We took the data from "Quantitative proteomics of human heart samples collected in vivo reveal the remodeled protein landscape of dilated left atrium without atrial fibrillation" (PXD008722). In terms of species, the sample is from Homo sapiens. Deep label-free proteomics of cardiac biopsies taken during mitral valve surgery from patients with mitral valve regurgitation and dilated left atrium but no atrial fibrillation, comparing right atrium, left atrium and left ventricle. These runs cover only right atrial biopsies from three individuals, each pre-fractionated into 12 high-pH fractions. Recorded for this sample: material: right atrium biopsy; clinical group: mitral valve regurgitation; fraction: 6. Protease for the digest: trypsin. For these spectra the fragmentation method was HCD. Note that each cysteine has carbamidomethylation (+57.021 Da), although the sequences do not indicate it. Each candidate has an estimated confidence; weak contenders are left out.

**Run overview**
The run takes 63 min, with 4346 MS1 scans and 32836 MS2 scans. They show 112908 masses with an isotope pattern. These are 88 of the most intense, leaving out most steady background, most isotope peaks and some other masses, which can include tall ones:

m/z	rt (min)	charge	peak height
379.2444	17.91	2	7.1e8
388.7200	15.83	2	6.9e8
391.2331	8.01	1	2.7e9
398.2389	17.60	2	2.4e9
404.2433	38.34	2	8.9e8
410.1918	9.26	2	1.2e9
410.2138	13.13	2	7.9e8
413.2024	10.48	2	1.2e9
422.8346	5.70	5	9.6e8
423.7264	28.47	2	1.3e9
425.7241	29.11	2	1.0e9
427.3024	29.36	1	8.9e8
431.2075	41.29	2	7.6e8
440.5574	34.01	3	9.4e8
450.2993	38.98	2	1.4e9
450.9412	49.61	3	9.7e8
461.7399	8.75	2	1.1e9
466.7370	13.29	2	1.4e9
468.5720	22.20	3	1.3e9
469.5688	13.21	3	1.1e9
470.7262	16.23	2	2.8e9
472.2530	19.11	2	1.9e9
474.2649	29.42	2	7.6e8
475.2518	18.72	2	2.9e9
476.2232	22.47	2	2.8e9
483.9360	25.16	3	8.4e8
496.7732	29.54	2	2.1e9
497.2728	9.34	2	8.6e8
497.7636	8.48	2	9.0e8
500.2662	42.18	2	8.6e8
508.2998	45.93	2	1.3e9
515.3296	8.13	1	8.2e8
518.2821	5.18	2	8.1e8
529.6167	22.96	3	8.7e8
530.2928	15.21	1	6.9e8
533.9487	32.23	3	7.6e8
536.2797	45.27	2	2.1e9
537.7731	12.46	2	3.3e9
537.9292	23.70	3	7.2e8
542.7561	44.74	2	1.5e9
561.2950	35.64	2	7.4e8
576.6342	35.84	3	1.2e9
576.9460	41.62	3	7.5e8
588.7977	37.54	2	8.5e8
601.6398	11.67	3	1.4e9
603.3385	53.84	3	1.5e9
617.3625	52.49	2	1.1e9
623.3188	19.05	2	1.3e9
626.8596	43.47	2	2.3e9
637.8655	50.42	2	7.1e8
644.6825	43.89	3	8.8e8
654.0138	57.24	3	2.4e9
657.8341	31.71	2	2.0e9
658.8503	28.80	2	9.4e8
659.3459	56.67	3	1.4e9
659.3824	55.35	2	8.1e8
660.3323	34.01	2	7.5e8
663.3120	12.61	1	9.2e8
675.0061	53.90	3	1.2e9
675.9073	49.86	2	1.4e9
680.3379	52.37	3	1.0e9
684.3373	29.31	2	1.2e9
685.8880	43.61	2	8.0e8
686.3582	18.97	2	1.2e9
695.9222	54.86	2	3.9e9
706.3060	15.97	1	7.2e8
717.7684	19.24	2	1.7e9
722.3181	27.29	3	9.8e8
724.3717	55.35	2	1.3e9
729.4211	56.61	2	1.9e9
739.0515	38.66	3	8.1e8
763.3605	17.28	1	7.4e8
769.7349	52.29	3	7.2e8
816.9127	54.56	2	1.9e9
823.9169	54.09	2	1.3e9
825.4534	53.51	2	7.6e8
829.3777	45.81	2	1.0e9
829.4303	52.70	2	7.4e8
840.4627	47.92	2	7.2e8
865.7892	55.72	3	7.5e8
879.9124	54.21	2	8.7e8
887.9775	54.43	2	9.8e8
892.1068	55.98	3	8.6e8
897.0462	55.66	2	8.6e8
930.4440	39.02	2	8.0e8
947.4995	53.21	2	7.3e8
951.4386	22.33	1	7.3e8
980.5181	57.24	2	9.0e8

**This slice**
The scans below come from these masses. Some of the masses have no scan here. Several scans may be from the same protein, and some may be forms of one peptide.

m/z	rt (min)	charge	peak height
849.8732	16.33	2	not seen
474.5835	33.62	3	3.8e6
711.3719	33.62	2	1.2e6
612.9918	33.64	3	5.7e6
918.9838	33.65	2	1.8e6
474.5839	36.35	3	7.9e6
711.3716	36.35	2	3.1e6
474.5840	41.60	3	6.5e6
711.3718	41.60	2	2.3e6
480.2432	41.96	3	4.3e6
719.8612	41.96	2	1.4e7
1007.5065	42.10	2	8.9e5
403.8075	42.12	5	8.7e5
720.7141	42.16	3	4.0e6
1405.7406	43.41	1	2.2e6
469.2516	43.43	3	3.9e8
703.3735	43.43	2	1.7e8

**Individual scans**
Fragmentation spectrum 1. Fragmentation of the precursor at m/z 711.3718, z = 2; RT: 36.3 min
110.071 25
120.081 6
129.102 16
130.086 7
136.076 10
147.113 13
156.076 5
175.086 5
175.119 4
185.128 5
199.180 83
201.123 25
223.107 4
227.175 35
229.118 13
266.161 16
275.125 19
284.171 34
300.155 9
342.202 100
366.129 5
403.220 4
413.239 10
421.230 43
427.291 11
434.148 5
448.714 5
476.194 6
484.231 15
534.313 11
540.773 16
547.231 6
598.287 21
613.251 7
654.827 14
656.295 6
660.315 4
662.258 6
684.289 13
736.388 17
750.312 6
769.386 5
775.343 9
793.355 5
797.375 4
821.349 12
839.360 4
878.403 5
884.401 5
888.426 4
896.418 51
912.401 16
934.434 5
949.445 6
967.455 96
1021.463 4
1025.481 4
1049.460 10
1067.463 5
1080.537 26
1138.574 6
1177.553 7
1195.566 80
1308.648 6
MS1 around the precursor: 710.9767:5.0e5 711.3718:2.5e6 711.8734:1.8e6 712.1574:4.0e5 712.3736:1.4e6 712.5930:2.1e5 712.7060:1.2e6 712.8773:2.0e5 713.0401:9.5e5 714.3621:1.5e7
What each peak is: 342.20 [b3], 967.46 [y7], 199.18 [a2], 1195.57 [y9], 896.42 [y6], 421.23 [y3], 227.18 [b2], 284.17 [y2], 1080.54 [y8], 201.12 [int LD-CO], 110.07 [Imm-H], 598.29 [y9^2+], 275.13 [int HH], 736.39 [y5], 129.10 [y1-H2O], 540.77 [y8^2+], 266.16 [y2-H2O], 484.23 [y7^2+], 654.83 [y10^2+], 229.12 [int LD], 147.11 [y1], 534.31 [y4], 413.24 [int LDIA], 300.16 [int DIA], 1177.55 [y9-H2O], 613.25 [int CW[+15.9949]IH], 130.09 [y1-NH3], 1308.65 [y10], 1138.57 [b9], 547.23 [int IACW[+15.9949]], 476.19 [int CW[+15.9949]I], 448.71 [y6^2+], 185.13 [int IA], 434.15 [int ACW[+15.9949]], 403.22 [y3-H2O], 888.43 [b7]
Call: LLDIACW[+15.9949]IHHK
Confidence: 0.90
Alternative assignments: none found

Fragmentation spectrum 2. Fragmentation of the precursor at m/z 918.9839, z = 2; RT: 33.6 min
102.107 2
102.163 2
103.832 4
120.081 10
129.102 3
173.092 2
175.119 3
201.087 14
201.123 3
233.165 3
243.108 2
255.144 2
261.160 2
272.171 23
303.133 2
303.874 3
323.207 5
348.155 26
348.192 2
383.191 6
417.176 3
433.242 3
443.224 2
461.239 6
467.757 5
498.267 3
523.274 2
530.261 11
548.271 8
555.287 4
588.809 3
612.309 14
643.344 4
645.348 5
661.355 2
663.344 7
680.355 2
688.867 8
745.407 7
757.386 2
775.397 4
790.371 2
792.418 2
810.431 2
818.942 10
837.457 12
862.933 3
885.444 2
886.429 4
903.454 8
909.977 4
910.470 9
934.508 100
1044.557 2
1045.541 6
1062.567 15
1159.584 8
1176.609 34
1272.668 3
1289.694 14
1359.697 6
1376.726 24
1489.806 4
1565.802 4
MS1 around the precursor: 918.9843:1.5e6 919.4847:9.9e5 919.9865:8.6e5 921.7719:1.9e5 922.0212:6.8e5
What each peak is: 934.51 [y9], 1176.61 [y11], 348.16 [b3], 1376.73 [y13], 272.17 [y2], 1062.57 [y10], 612.31 [y6], 1289.69 [y12], 201.09 [b2], 837.46 [y8], 530.26 [b5-H2O], 818.94 [y15^2+], 120.08 [Imm-F], 910.47 [prec-NH3^2+], 903.45 [b8], 688.87 [y13^2+], 1159.58 [y11-NH3], 548.27 [b5], 745.41 [y14^2+], 1045.54 [y10-NH3], 461.24 [b4], 1359.70 [y13-NH3], 323.21 [int PPK], 645.35 [y12^2+], 467.76 [y9^2+], 886.43 [b8-NH3], 1565.80 [b15], 643.34 [b6-H2O], 1489.81 [y14], 555.29 [y5], 775.40 [b7], 909.98 [prec-H2O^2+], 498.27 [y4], 233.17 [int FL-CO], 433.24 [a4], 1272.67 [y12-NH3], 175.12 [y1], 588.81 [y11^2+], 201.12 [int LS], 810.43 [y15-NH3^2+], 661.36 [b6], 173.09 [a2], 523.27 [y10-NH3^2+], 757.39 [b7-H2O], 261.16 [int FL], 348.19 [int FLS], 1044.56 [y10-H2O], 243.11 [int NQ], 443.22 [b4-H2O], 680.36 [y13-NH3^2+], 885.44 [b8-H2O], 255.14 [y2-NH3]
Call: AEFLSLNQPPKGGPEPR
Confidence: 0.99
Alternative assignments: none found

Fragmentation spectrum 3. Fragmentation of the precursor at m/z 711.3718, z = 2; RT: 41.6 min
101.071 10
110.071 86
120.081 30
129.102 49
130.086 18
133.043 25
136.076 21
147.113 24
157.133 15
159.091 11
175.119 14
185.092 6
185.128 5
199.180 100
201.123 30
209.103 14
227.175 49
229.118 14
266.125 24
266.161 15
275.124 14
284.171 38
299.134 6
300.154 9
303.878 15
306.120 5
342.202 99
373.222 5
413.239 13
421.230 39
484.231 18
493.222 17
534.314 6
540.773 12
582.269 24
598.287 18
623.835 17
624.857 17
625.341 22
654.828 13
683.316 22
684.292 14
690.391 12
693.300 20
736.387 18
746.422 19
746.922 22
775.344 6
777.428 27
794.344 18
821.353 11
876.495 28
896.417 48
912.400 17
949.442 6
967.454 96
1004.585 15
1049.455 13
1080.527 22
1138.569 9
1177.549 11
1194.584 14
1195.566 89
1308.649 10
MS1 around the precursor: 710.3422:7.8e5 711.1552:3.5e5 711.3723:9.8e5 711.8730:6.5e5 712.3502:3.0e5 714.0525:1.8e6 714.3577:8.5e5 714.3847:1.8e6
Same precursor as scan 1, but 5 min later. The peaks in common include that scan's y6, y7, y7^2+, y8^2+, y9, y9^2+, y10 and y10^2+.
What each peak is: 199.18 [a2], 342.20 [b3], 967.45 [y7], 1195.57 [y9], 110.07 [Imm-H], 129.10 [y1-H2O], 227.18 [b2], 896.42 [y6], 421.23 [y3], 284.17 [y2], 201.12 [int LD-CO], 133.04 [Imm-C(cam)], 147.11 [y1], 484.23 [y7^2+], 736.39 [y5], 598.29 [y9^2+], 130.09 [y1-NH3], 157.13 [int IA-CO], 266.16 [y2-H2O], 229.12 [int LD], 275.12 [int HH], 654.83 [y10^2+], 413.24 [int LDIA], 540.77 [y8^2+], 1177.55 [y9-H2O], 159.09 [Imm-W], 1308.65 [y10], 1138.57 [b9], 300.15 [int DIA], 534.31 [y4], 185.13 [int IA]
Call: LLDIACW[+15.9949]IHHK
Confidence: 0.90
Alternative assignments: none found

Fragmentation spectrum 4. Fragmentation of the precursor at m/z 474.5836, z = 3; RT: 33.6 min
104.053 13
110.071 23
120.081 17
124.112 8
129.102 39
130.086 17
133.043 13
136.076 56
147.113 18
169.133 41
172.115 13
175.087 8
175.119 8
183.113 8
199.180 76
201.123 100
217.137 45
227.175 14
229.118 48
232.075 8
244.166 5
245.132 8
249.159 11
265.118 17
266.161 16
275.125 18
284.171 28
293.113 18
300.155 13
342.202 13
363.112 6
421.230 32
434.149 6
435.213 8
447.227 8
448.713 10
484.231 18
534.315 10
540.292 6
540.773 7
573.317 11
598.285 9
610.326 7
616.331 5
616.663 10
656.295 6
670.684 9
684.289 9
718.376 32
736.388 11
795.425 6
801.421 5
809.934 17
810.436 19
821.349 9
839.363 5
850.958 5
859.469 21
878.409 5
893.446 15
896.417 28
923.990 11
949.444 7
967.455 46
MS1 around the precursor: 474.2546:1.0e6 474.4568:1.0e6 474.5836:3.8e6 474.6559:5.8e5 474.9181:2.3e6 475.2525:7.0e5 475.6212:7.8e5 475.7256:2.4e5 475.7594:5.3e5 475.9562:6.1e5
The same neutral mass as scan 1, in a different charge state, but 3 min earlier. Recurring here: scan 1's y4, y5, y6, y6^2+, y7, y7^2+, y8^2+ and y9^2+.
What each peak is: 199.18 [a2], 967.46 [y7], 129.10 [y1-H2O], 421.23 [y3], 896.42 [y6], 284.17 [y2], 110.07 [Imm-H], 484.23 [y7^2+], 147.11 [y1], 130.09 [y1-NH3], 266.16 [y2-H2O], 227.18 [b2], 300.16 [int DIA], 342.20 [b3], 133.04 [Imm-C(cam)], 736.39 [y5], 448.71 [y6^2+], 534.32 [y4], 598.29 [y9^2+], 540.77 [y8^2+], 434.15 [int ACW[+15.9949]]
Call: LLDIACW[+15.9949]IHHK
Confidence: 0.90
Alternative assignments: none found

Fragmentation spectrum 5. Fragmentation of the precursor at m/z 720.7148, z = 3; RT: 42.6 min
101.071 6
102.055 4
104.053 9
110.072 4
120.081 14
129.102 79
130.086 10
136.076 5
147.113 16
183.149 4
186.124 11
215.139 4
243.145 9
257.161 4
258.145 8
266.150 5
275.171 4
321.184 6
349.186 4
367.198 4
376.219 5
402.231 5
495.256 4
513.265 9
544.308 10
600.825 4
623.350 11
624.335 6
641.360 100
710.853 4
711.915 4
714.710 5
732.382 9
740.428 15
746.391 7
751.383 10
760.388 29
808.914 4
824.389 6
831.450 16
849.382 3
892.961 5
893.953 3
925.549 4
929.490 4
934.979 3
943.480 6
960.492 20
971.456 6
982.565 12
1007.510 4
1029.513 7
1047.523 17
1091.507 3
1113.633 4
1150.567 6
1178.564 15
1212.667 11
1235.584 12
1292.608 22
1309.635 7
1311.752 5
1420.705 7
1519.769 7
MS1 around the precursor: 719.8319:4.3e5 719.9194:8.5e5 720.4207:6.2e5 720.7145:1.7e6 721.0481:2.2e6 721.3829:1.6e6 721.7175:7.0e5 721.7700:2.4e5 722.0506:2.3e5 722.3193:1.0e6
What each peak is: 641.36 [y6], 129.10 [y1-H2O], 760.39 [b13^2+], 1292.61 [b11], 960.49 [b7], 1047.52 [b8], 147.11 [y1], 831.45 [b6], 740.43 [y7], 1178.56 [b9], 120.08 [Imm-F], 1235.58 [b10], 982.57 [y10], 623.35 [y6-H2O], 186.12 [int GK], 544.31 [y5], 751.38 [b13-H2O^2+], 130.09 [y1-NH3], 243.15 [int GGK], 104.05 [Imm-M], 732.38 [b5], 258.15 [y2-NH3], 1519.77 [b13], 1420.71 [b12], 1029.51 [b8-H2O], 1150.57 [a9], 943.48 [b17^2+], 624.34 [y6-NH3], 321.18 [y6^2+], 101.07 [Imm-Q], 376.22 [y3], 892.96 [b16^2+], 714.71 [prec-H2O^3+], 266.15 [int PPA], 102.06 [Imm-E], 367.20 [int PPAT], 600.83 [y12^2+], 710.85 [b12^2+], 257.16 [y2-H2O], 495.26 [int PPATQ], 275.17 [y2], 1007.51 [b18^2+], 808.91 [b14^2+], 925.55 [y9], 934.98 [b17-NH3^2+]
Call: FLREWVESMGGKVPPATQK
Confidence: 0.99
Alternative assignments: none found

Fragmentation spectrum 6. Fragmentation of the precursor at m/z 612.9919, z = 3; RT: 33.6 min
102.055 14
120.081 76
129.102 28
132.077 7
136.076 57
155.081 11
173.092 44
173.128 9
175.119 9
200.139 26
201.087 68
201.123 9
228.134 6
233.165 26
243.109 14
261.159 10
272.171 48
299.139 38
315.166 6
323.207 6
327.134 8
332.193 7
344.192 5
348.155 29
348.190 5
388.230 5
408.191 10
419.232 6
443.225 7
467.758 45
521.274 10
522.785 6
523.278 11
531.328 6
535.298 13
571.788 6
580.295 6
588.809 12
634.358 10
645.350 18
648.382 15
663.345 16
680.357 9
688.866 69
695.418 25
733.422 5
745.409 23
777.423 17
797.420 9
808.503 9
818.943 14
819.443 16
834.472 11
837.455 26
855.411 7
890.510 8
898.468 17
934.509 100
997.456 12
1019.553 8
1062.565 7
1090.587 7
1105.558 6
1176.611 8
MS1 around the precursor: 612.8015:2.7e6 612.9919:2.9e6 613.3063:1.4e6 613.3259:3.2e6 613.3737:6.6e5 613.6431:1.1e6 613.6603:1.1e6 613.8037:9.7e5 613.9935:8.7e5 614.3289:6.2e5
The same neutral mass as scan 2, at another charge and at about the same time. Recurring here: that scan's y9^2+, y10, y11, y11^2+, y12^2+, y13^2+, y14^2+ and y15^2+.
What each peak is: 934.51 [y9], 120.08 [Imm-F], 688.87 [y13^2+], 201.09 [b2], 272.17 [y2], 467.76 [y9^2+], 173.09 [a2], 348.16 [b3], 200.14 [int LN-CO], 837.46 [y8], 233.17 [int FL-CO], 745.41 [y14^2+], 645.35 [y12^2+], 819.44 [y8-H2O], 818.94 [y15^2+], 243.11 [int NQ], 102.06 [Imm-E], 588.81 [y11^2+], 155.08 [int GP], 523.28 [y10-NH3^2+], 261.16 [int FL], 201.12 [int LS], 173.13 [int LS-CO], 680.36 [y13-NH3^2+], 175.12 [y1], 1176.61 [y11], 1062.57 [y10], 443.23 [b4-H2O], 323.21 [int PPK], 315.17 [int SLN], 228.13 [int LN], 419.23 [y8^2+], 522.79 [y10-H2O^2+], 580.30 [y11-NH3^2+], 348.19 [int FLS]
Call: AEFLSLNQPPKGGPEPR
Confidence: 0.99
Alternative assignments: none found
Looks chimeric with: YYTYLIM[+15.9949]NK, charge 2, m/z 612.80; its peaks: 327.13 [b2], 408.19 [y3], 521.27 [y4], 634.36 [y5], 797.42 [y6], 898.47 [y7]

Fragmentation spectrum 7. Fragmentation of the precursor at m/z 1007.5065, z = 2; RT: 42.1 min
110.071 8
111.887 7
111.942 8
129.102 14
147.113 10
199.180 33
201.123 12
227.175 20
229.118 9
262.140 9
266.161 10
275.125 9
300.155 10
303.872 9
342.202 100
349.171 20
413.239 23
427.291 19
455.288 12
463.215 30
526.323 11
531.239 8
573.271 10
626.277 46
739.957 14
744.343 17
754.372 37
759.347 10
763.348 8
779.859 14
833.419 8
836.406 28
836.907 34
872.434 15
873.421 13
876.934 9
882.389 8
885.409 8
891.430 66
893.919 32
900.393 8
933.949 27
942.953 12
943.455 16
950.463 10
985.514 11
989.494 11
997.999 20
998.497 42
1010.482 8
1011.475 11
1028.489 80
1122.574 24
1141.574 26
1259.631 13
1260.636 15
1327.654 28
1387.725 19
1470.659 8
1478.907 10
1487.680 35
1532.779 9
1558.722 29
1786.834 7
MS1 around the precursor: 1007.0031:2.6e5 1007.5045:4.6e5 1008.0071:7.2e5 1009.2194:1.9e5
What each peak is: 342.20 [b3], 1028.49 [y8], 891.43 [y7], 626.28 [y5], 998.50 [prec-NH3^2+], 754.37 [y6], 1487.68 [y11], 836.91 [y13^2+ M+1], 199.18 [a2], 893.92 [y14^2+], 463.22 [y4], 1558.72 [y12], 836.41 [y13^2+], 1327.65 [y10], 933.95 [b15^2+], 1141.57 [y9], 1122.57 [b9], 413.24 [int LDIA], 227.18 [b2], 998.00 [prec-H2O^2+], 349.17 [y3], 427.29 [a4], 1387.73 [b11], 744.34 [y11^2+], 1260.64 [b10 M+1], 872.43 [b7], 129.10 [y1-H2O], 779.86 [y12^2+], 1259.63 [b10], 873.42 [y7-H2O], 201.12 [int LD-CO], 455.29 [b4], 526.32 [b5], 985.51 [b8], 147.11 [y1], 300.16 [int DIA], 950.46 [y15^2+], 266.16 [int HK], 1532.78 [b12-H2O], 275.13 [int HH], 229.12 [int LD], 262.14 [y2], 110.07 [Imm-H], 885.41 [y14-NH3^2+], 1010.48 [y8-H2O], 1470.66 [y11-NH3], 531.24 [int IACW], 1786.83 [y14]
Call: LLDIACWIHHKYNSDK as its M+1 isotope
Confidence: 0.99
Alternative assignments: none found

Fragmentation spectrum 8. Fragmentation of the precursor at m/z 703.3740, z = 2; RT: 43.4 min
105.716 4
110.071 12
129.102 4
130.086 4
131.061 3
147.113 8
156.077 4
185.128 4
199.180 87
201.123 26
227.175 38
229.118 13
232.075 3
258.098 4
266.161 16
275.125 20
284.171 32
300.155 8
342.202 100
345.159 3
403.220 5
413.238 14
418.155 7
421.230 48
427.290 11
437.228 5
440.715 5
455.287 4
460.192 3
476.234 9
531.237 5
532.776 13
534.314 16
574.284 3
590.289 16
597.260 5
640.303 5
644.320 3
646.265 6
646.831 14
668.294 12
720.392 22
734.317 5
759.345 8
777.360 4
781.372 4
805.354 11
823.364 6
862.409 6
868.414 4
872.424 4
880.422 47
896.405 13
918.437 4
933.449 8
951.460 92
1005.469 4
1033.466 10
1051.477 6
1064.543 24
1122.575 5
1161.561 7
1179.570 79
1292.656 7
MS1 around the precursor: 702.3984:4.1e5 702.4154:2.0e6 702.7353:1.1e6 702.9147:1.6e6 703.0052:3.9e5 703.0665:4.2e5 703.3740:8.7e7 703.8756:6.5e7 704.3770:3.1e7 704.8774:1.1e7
Relative to scan 4, the neutral mass is about 16.00 Da lighter. Shared peaks include scan 4's b2, b3, y1, y2, y3 and y4. Shifted by that mass, divided by the ion's charge: scan 4's y5 to 720.39, y6 to 880.42, y6^2+ to 440.72, y7 to 951.46, y7^2+ to 476.23.
What each peak is: 342.20 [b3], 951.46 [y7], 199.18 [a2], 1179.57 [y9], 421.23 [y3], 880.42 [y6], 227.18 [b2], 284.17 [y2], 201.12 [int LD-CO], 1064.54 [y8], 720.39 [y5], 275.13 [int HH], 590.29 [y9^2+], 534.31 [y4], 266.16 [y2-H2O], 646.83 [y10^2+], 413.24 [int LDIA], 229.12 [int LD], 532.78 [y8^2+], 110.07 [Imm-H], 427.29 [a4], 476.23 [y7^2+], 147.11 [y1], 300.16 [int DIA], 1161.56 [y9-H2O], 1292.66 [y10], 418.16 [int ACW], 531.24 [int IACW], 597.26 [int CWIH], 403.22 [y3-H2O], 440.72 [y6^2+], 1122.58 [b9], 437.23 [int WIH], 130.09 [y1-NH3], 455.29 [b4], 872.42 [b7], 185.13 [int IA], 129.10 [y1-H2O], 345.16 [int IAC], 574.28 [int WIHH], 232.08 [int AC]
Call: LLDIACWIHHK
Confidence: 0.99
Alternative assignments: none found

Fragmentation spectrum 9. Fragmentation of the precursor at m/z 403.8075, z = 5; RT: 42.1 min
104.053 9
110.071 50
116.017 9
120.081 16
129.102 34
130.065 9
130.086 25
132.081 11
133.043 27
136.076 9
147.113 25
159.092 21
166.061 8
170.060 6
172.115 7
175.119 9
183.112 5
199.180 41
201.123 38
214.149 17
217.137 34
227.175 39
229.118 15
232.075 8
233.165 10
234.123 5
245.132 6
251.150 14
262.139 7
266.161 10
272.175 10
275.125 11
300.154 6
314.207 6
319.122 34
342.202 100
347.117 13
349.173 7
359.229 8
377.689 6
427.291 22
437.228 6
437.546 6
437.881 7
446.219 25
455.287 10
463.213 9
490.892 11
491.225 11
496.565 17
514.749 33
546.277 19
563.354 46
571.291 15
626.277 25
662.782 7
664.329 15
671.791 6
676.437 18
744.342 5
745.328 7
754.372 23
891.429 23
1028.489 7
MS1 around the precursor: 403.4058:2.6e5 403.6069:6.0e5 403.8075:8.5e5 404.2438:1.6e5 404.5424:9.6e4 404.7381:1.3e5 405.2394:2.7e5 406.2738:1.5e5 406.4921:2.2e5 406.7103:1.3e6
What each peak is: 342.20 [b3], 110.07 [Imm-H], 199.18 [a2], 227.18 [b2], 201.12 [int LD-CO], 129.10 [y1-H2O], 319.12 [int CW-CO], 514.75 [y8^2+], 133.04 [Imm-C(cam)], 626.28 [y5], 130.09 [y1-NH3], 147.11 [y1], 446.22 [y7^2+], 754.37 [y6], 891.43 [y7], 427.29 [a4], 159.09 [Imm-W], 496.57 [y11^3+], 664.33 [y10^2+], 229.12 [int LD], 571.29 [y9^2+], 251.15 [int IH], 347.12 [int CW], 275.13 [int HH], 455.29 [b4], 266.16 [int HK], 136.08 [Imm-Y], 463.21 [y4], 232.08 [int AC], 349.17 [y3], 1028.49 [y8], 262.14 [y2], 437.23 [int WIH], 314.21 [a3], 377.69 [y6^2+], 300.15 [int DIA], 744.34 [y11^2+]
Call: LLDIACWIHHKYNSDK as its M+2 isotope
Confidence: 0.99
Alternative assignments: none found

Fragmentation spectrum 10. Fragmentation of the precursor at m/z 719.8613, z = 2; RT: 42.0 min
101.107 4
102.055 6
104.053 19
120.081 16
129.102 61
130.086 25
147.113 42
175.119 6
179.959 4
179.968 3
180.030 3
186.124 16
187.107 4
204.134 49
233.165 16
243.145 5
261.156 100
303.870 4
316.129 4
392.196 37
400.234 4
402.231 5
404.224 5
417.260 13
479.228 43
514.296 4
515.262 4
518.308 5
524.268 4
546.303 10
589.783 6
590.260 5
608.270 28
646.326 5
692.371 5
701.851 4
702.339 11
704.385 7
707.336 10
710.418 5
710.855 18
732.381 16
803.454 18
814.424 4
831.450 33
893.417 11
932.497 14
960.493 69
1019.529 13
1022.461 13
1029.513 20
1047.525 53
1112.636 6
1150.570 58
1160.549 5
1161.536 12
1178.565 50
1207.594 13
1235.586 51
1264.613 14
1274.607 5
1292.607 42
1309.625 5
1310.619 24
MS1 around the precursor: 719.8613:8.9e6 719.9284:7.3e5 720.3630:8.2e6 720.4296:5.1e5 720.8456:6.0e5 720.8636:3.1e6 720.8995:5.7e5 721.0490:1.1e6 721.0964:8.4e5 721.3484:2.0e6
Relative to scan 5, the neutral mass is about 721.41 Da lighter. Shared peaks include scan 5's b5, b6, b7, b8, b9, b10, b11 and y1. Moved by the same mass: that scan's y9 to 204.13 (y2 here).
What each peak is: 960.49 [b7], 129.10 [y1-H2O], 1150.57 [a9], 1047.53 [b8], 1235.59 [b10], 1178.57 [b9], 204.13 [y2], 479.23 [y5], 147.11 [y1], 1292.61 [b11], 392.20 [y4], 831.45 [b6], 608.27 [y6], 130.09 [y1-NH3], 1029.51 [b8-H2O], 104.05 [Imm-M], 710.86 [prec-H2O^2+], 803.45 [a6], 186.12 [y2-H2O], 233.17 [a2], 120.08 [Imm-F], 732.38 [b5], 932.50 [a7], 1264.61 [a11], 1022.46 [y9], 1207.59 [a10], 1019.53 [a8], 417.26 [b3], 1161.54 [b9-NH3], 893.42 [y8], 707.34 [y7], 546.30 [b4], 704.39 [a5], 102.06 [Imm-E], 589.78 [b9^2+], 646.33 [y11^2+], 590.26 [y6-H2O], 1160.55 [b9-H2O], 1274.61 [b11-H2O], 518.31 [a4], 243.15 [y3-H2O], 400.23 [b3-NH3], 187.11 [y2-NH3], 101.11 [Imm-K], 814.42 [b6-NH3], 316.13 [int EW], 515.26 [b8-H2O^2+], 524.27 [b8^2+]
Call: FLREWVESMGGK
Confidence: 0.99
Alternative assignments: none found

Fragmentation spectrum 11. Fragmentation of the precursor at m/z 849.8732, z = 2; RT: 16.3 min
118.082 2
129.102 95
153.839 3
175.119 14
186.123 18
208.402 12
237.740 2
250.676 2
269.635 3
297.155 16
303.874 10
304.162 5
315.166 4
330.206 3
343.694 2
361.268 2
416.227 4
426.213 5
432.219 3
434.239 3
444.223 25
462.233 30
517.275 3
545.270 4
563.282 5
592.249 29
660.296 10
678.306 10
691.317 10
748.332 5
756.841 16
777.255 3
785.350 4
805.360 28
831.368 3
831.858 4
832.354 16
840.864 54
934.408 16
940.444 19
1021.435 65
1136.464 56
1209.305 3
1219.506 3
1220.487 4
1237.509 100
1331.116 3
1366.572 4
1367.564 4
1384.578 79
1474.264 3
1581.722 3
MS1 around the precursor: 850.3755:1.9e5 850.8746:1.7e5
What each peak is: 1237.51 [y10], 1384.58 [y11], 1021.44 [y8], 1136.46 [y9], 840.86 [prec-H2O^2+], 462.23 [b4], 592.25 [y4], 805.36 [y6], 444.22 [b4-H2O], 186.12 [int GK], 756.84 [y12^2+], 934.41 [y7], 297.16 [b3-H2O], 175.12 [y1], 678.31 [b6], 660.30 [b6-H2O], 691.32 [y5], 304.16 [y2], 563.28 [b5], 748.33 [y12-NH3^2+], 545.27 [b5-H2O], 315.17 [b3], 1220.49 [y10-NH3], 785.35 [y13^2+], 1367.56 [y11-H2O M+1], 1366.57 [y11-H2O], 432.22 [y3], 1219.51 [y10-H2O], 434.24 [a4]
Call: EGKFTDSENVCQER
Confidence: 0.99
Alternative assignments: none found

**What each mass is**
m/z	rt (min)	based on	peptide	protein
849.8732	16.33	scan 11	EGKFTDSENVCQER	AFM
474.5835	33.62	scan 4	LLDIACW[+15.9949]IHHK	CTSD
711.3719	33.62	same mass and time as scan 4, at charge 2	LLDIACW[+15.9949]IHHK	CTSD
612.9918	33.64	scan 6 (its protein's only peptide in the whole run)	AEFLSLNQPPKGGPEPR	PLPP7 (rests on one peptide)
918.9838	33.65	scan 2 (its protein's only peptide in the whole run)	AEFLSLNQPPKGGPEPR	PLPP7 (rests on one peptide)
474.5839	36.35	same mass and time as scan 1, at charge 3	LLDIACW[+15.9949]IHHK	CTSD
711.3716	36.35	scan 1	LLDIACW[+15.9949]IHHK	CTSD
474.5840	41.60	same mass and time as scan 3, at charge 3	LLDIACW[+15.9949]IHHK	CTSD
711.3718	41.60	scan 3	LLDIACW[+15.9949]IHHK	CTSD
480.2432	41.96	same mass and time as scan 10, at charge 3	FLREWVESMGGK	ST13 (or a close relative)
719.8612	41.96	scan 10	FLREWVESMGGK	ST13 (or a close relative)
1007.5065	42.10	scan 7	LLDIACWIHHKYNSDK as its M+1 isotope	CTSD
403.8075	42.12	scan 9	LLDIACWIHHKYNSDK as its M+2 isotope	CTSD
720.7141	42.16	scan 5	FLREWVESMGGKVPPATQK	ST13 (or a close relative)
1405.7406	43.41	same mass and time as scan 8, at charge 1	LLDIACWIHHK	CTSD
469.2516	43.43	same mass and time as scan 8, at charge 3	LLDIACWIHHK	CTSD
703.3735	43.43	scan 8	LLDIACWIHHK	CTSD

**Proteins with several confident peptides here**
- Scans 1, 3, 4, 7, 8 and 9: 2 peptides of Cathepsin D (CTSD, P07339). These scans cover residues 112-127 of its 412 residues.
- Scans 5 and 10: 2 peptides of Hsc70-interacting protein (ST13, P50502). These scans cover residues 30-48 of its 369 residues. Each could also come from a close relative.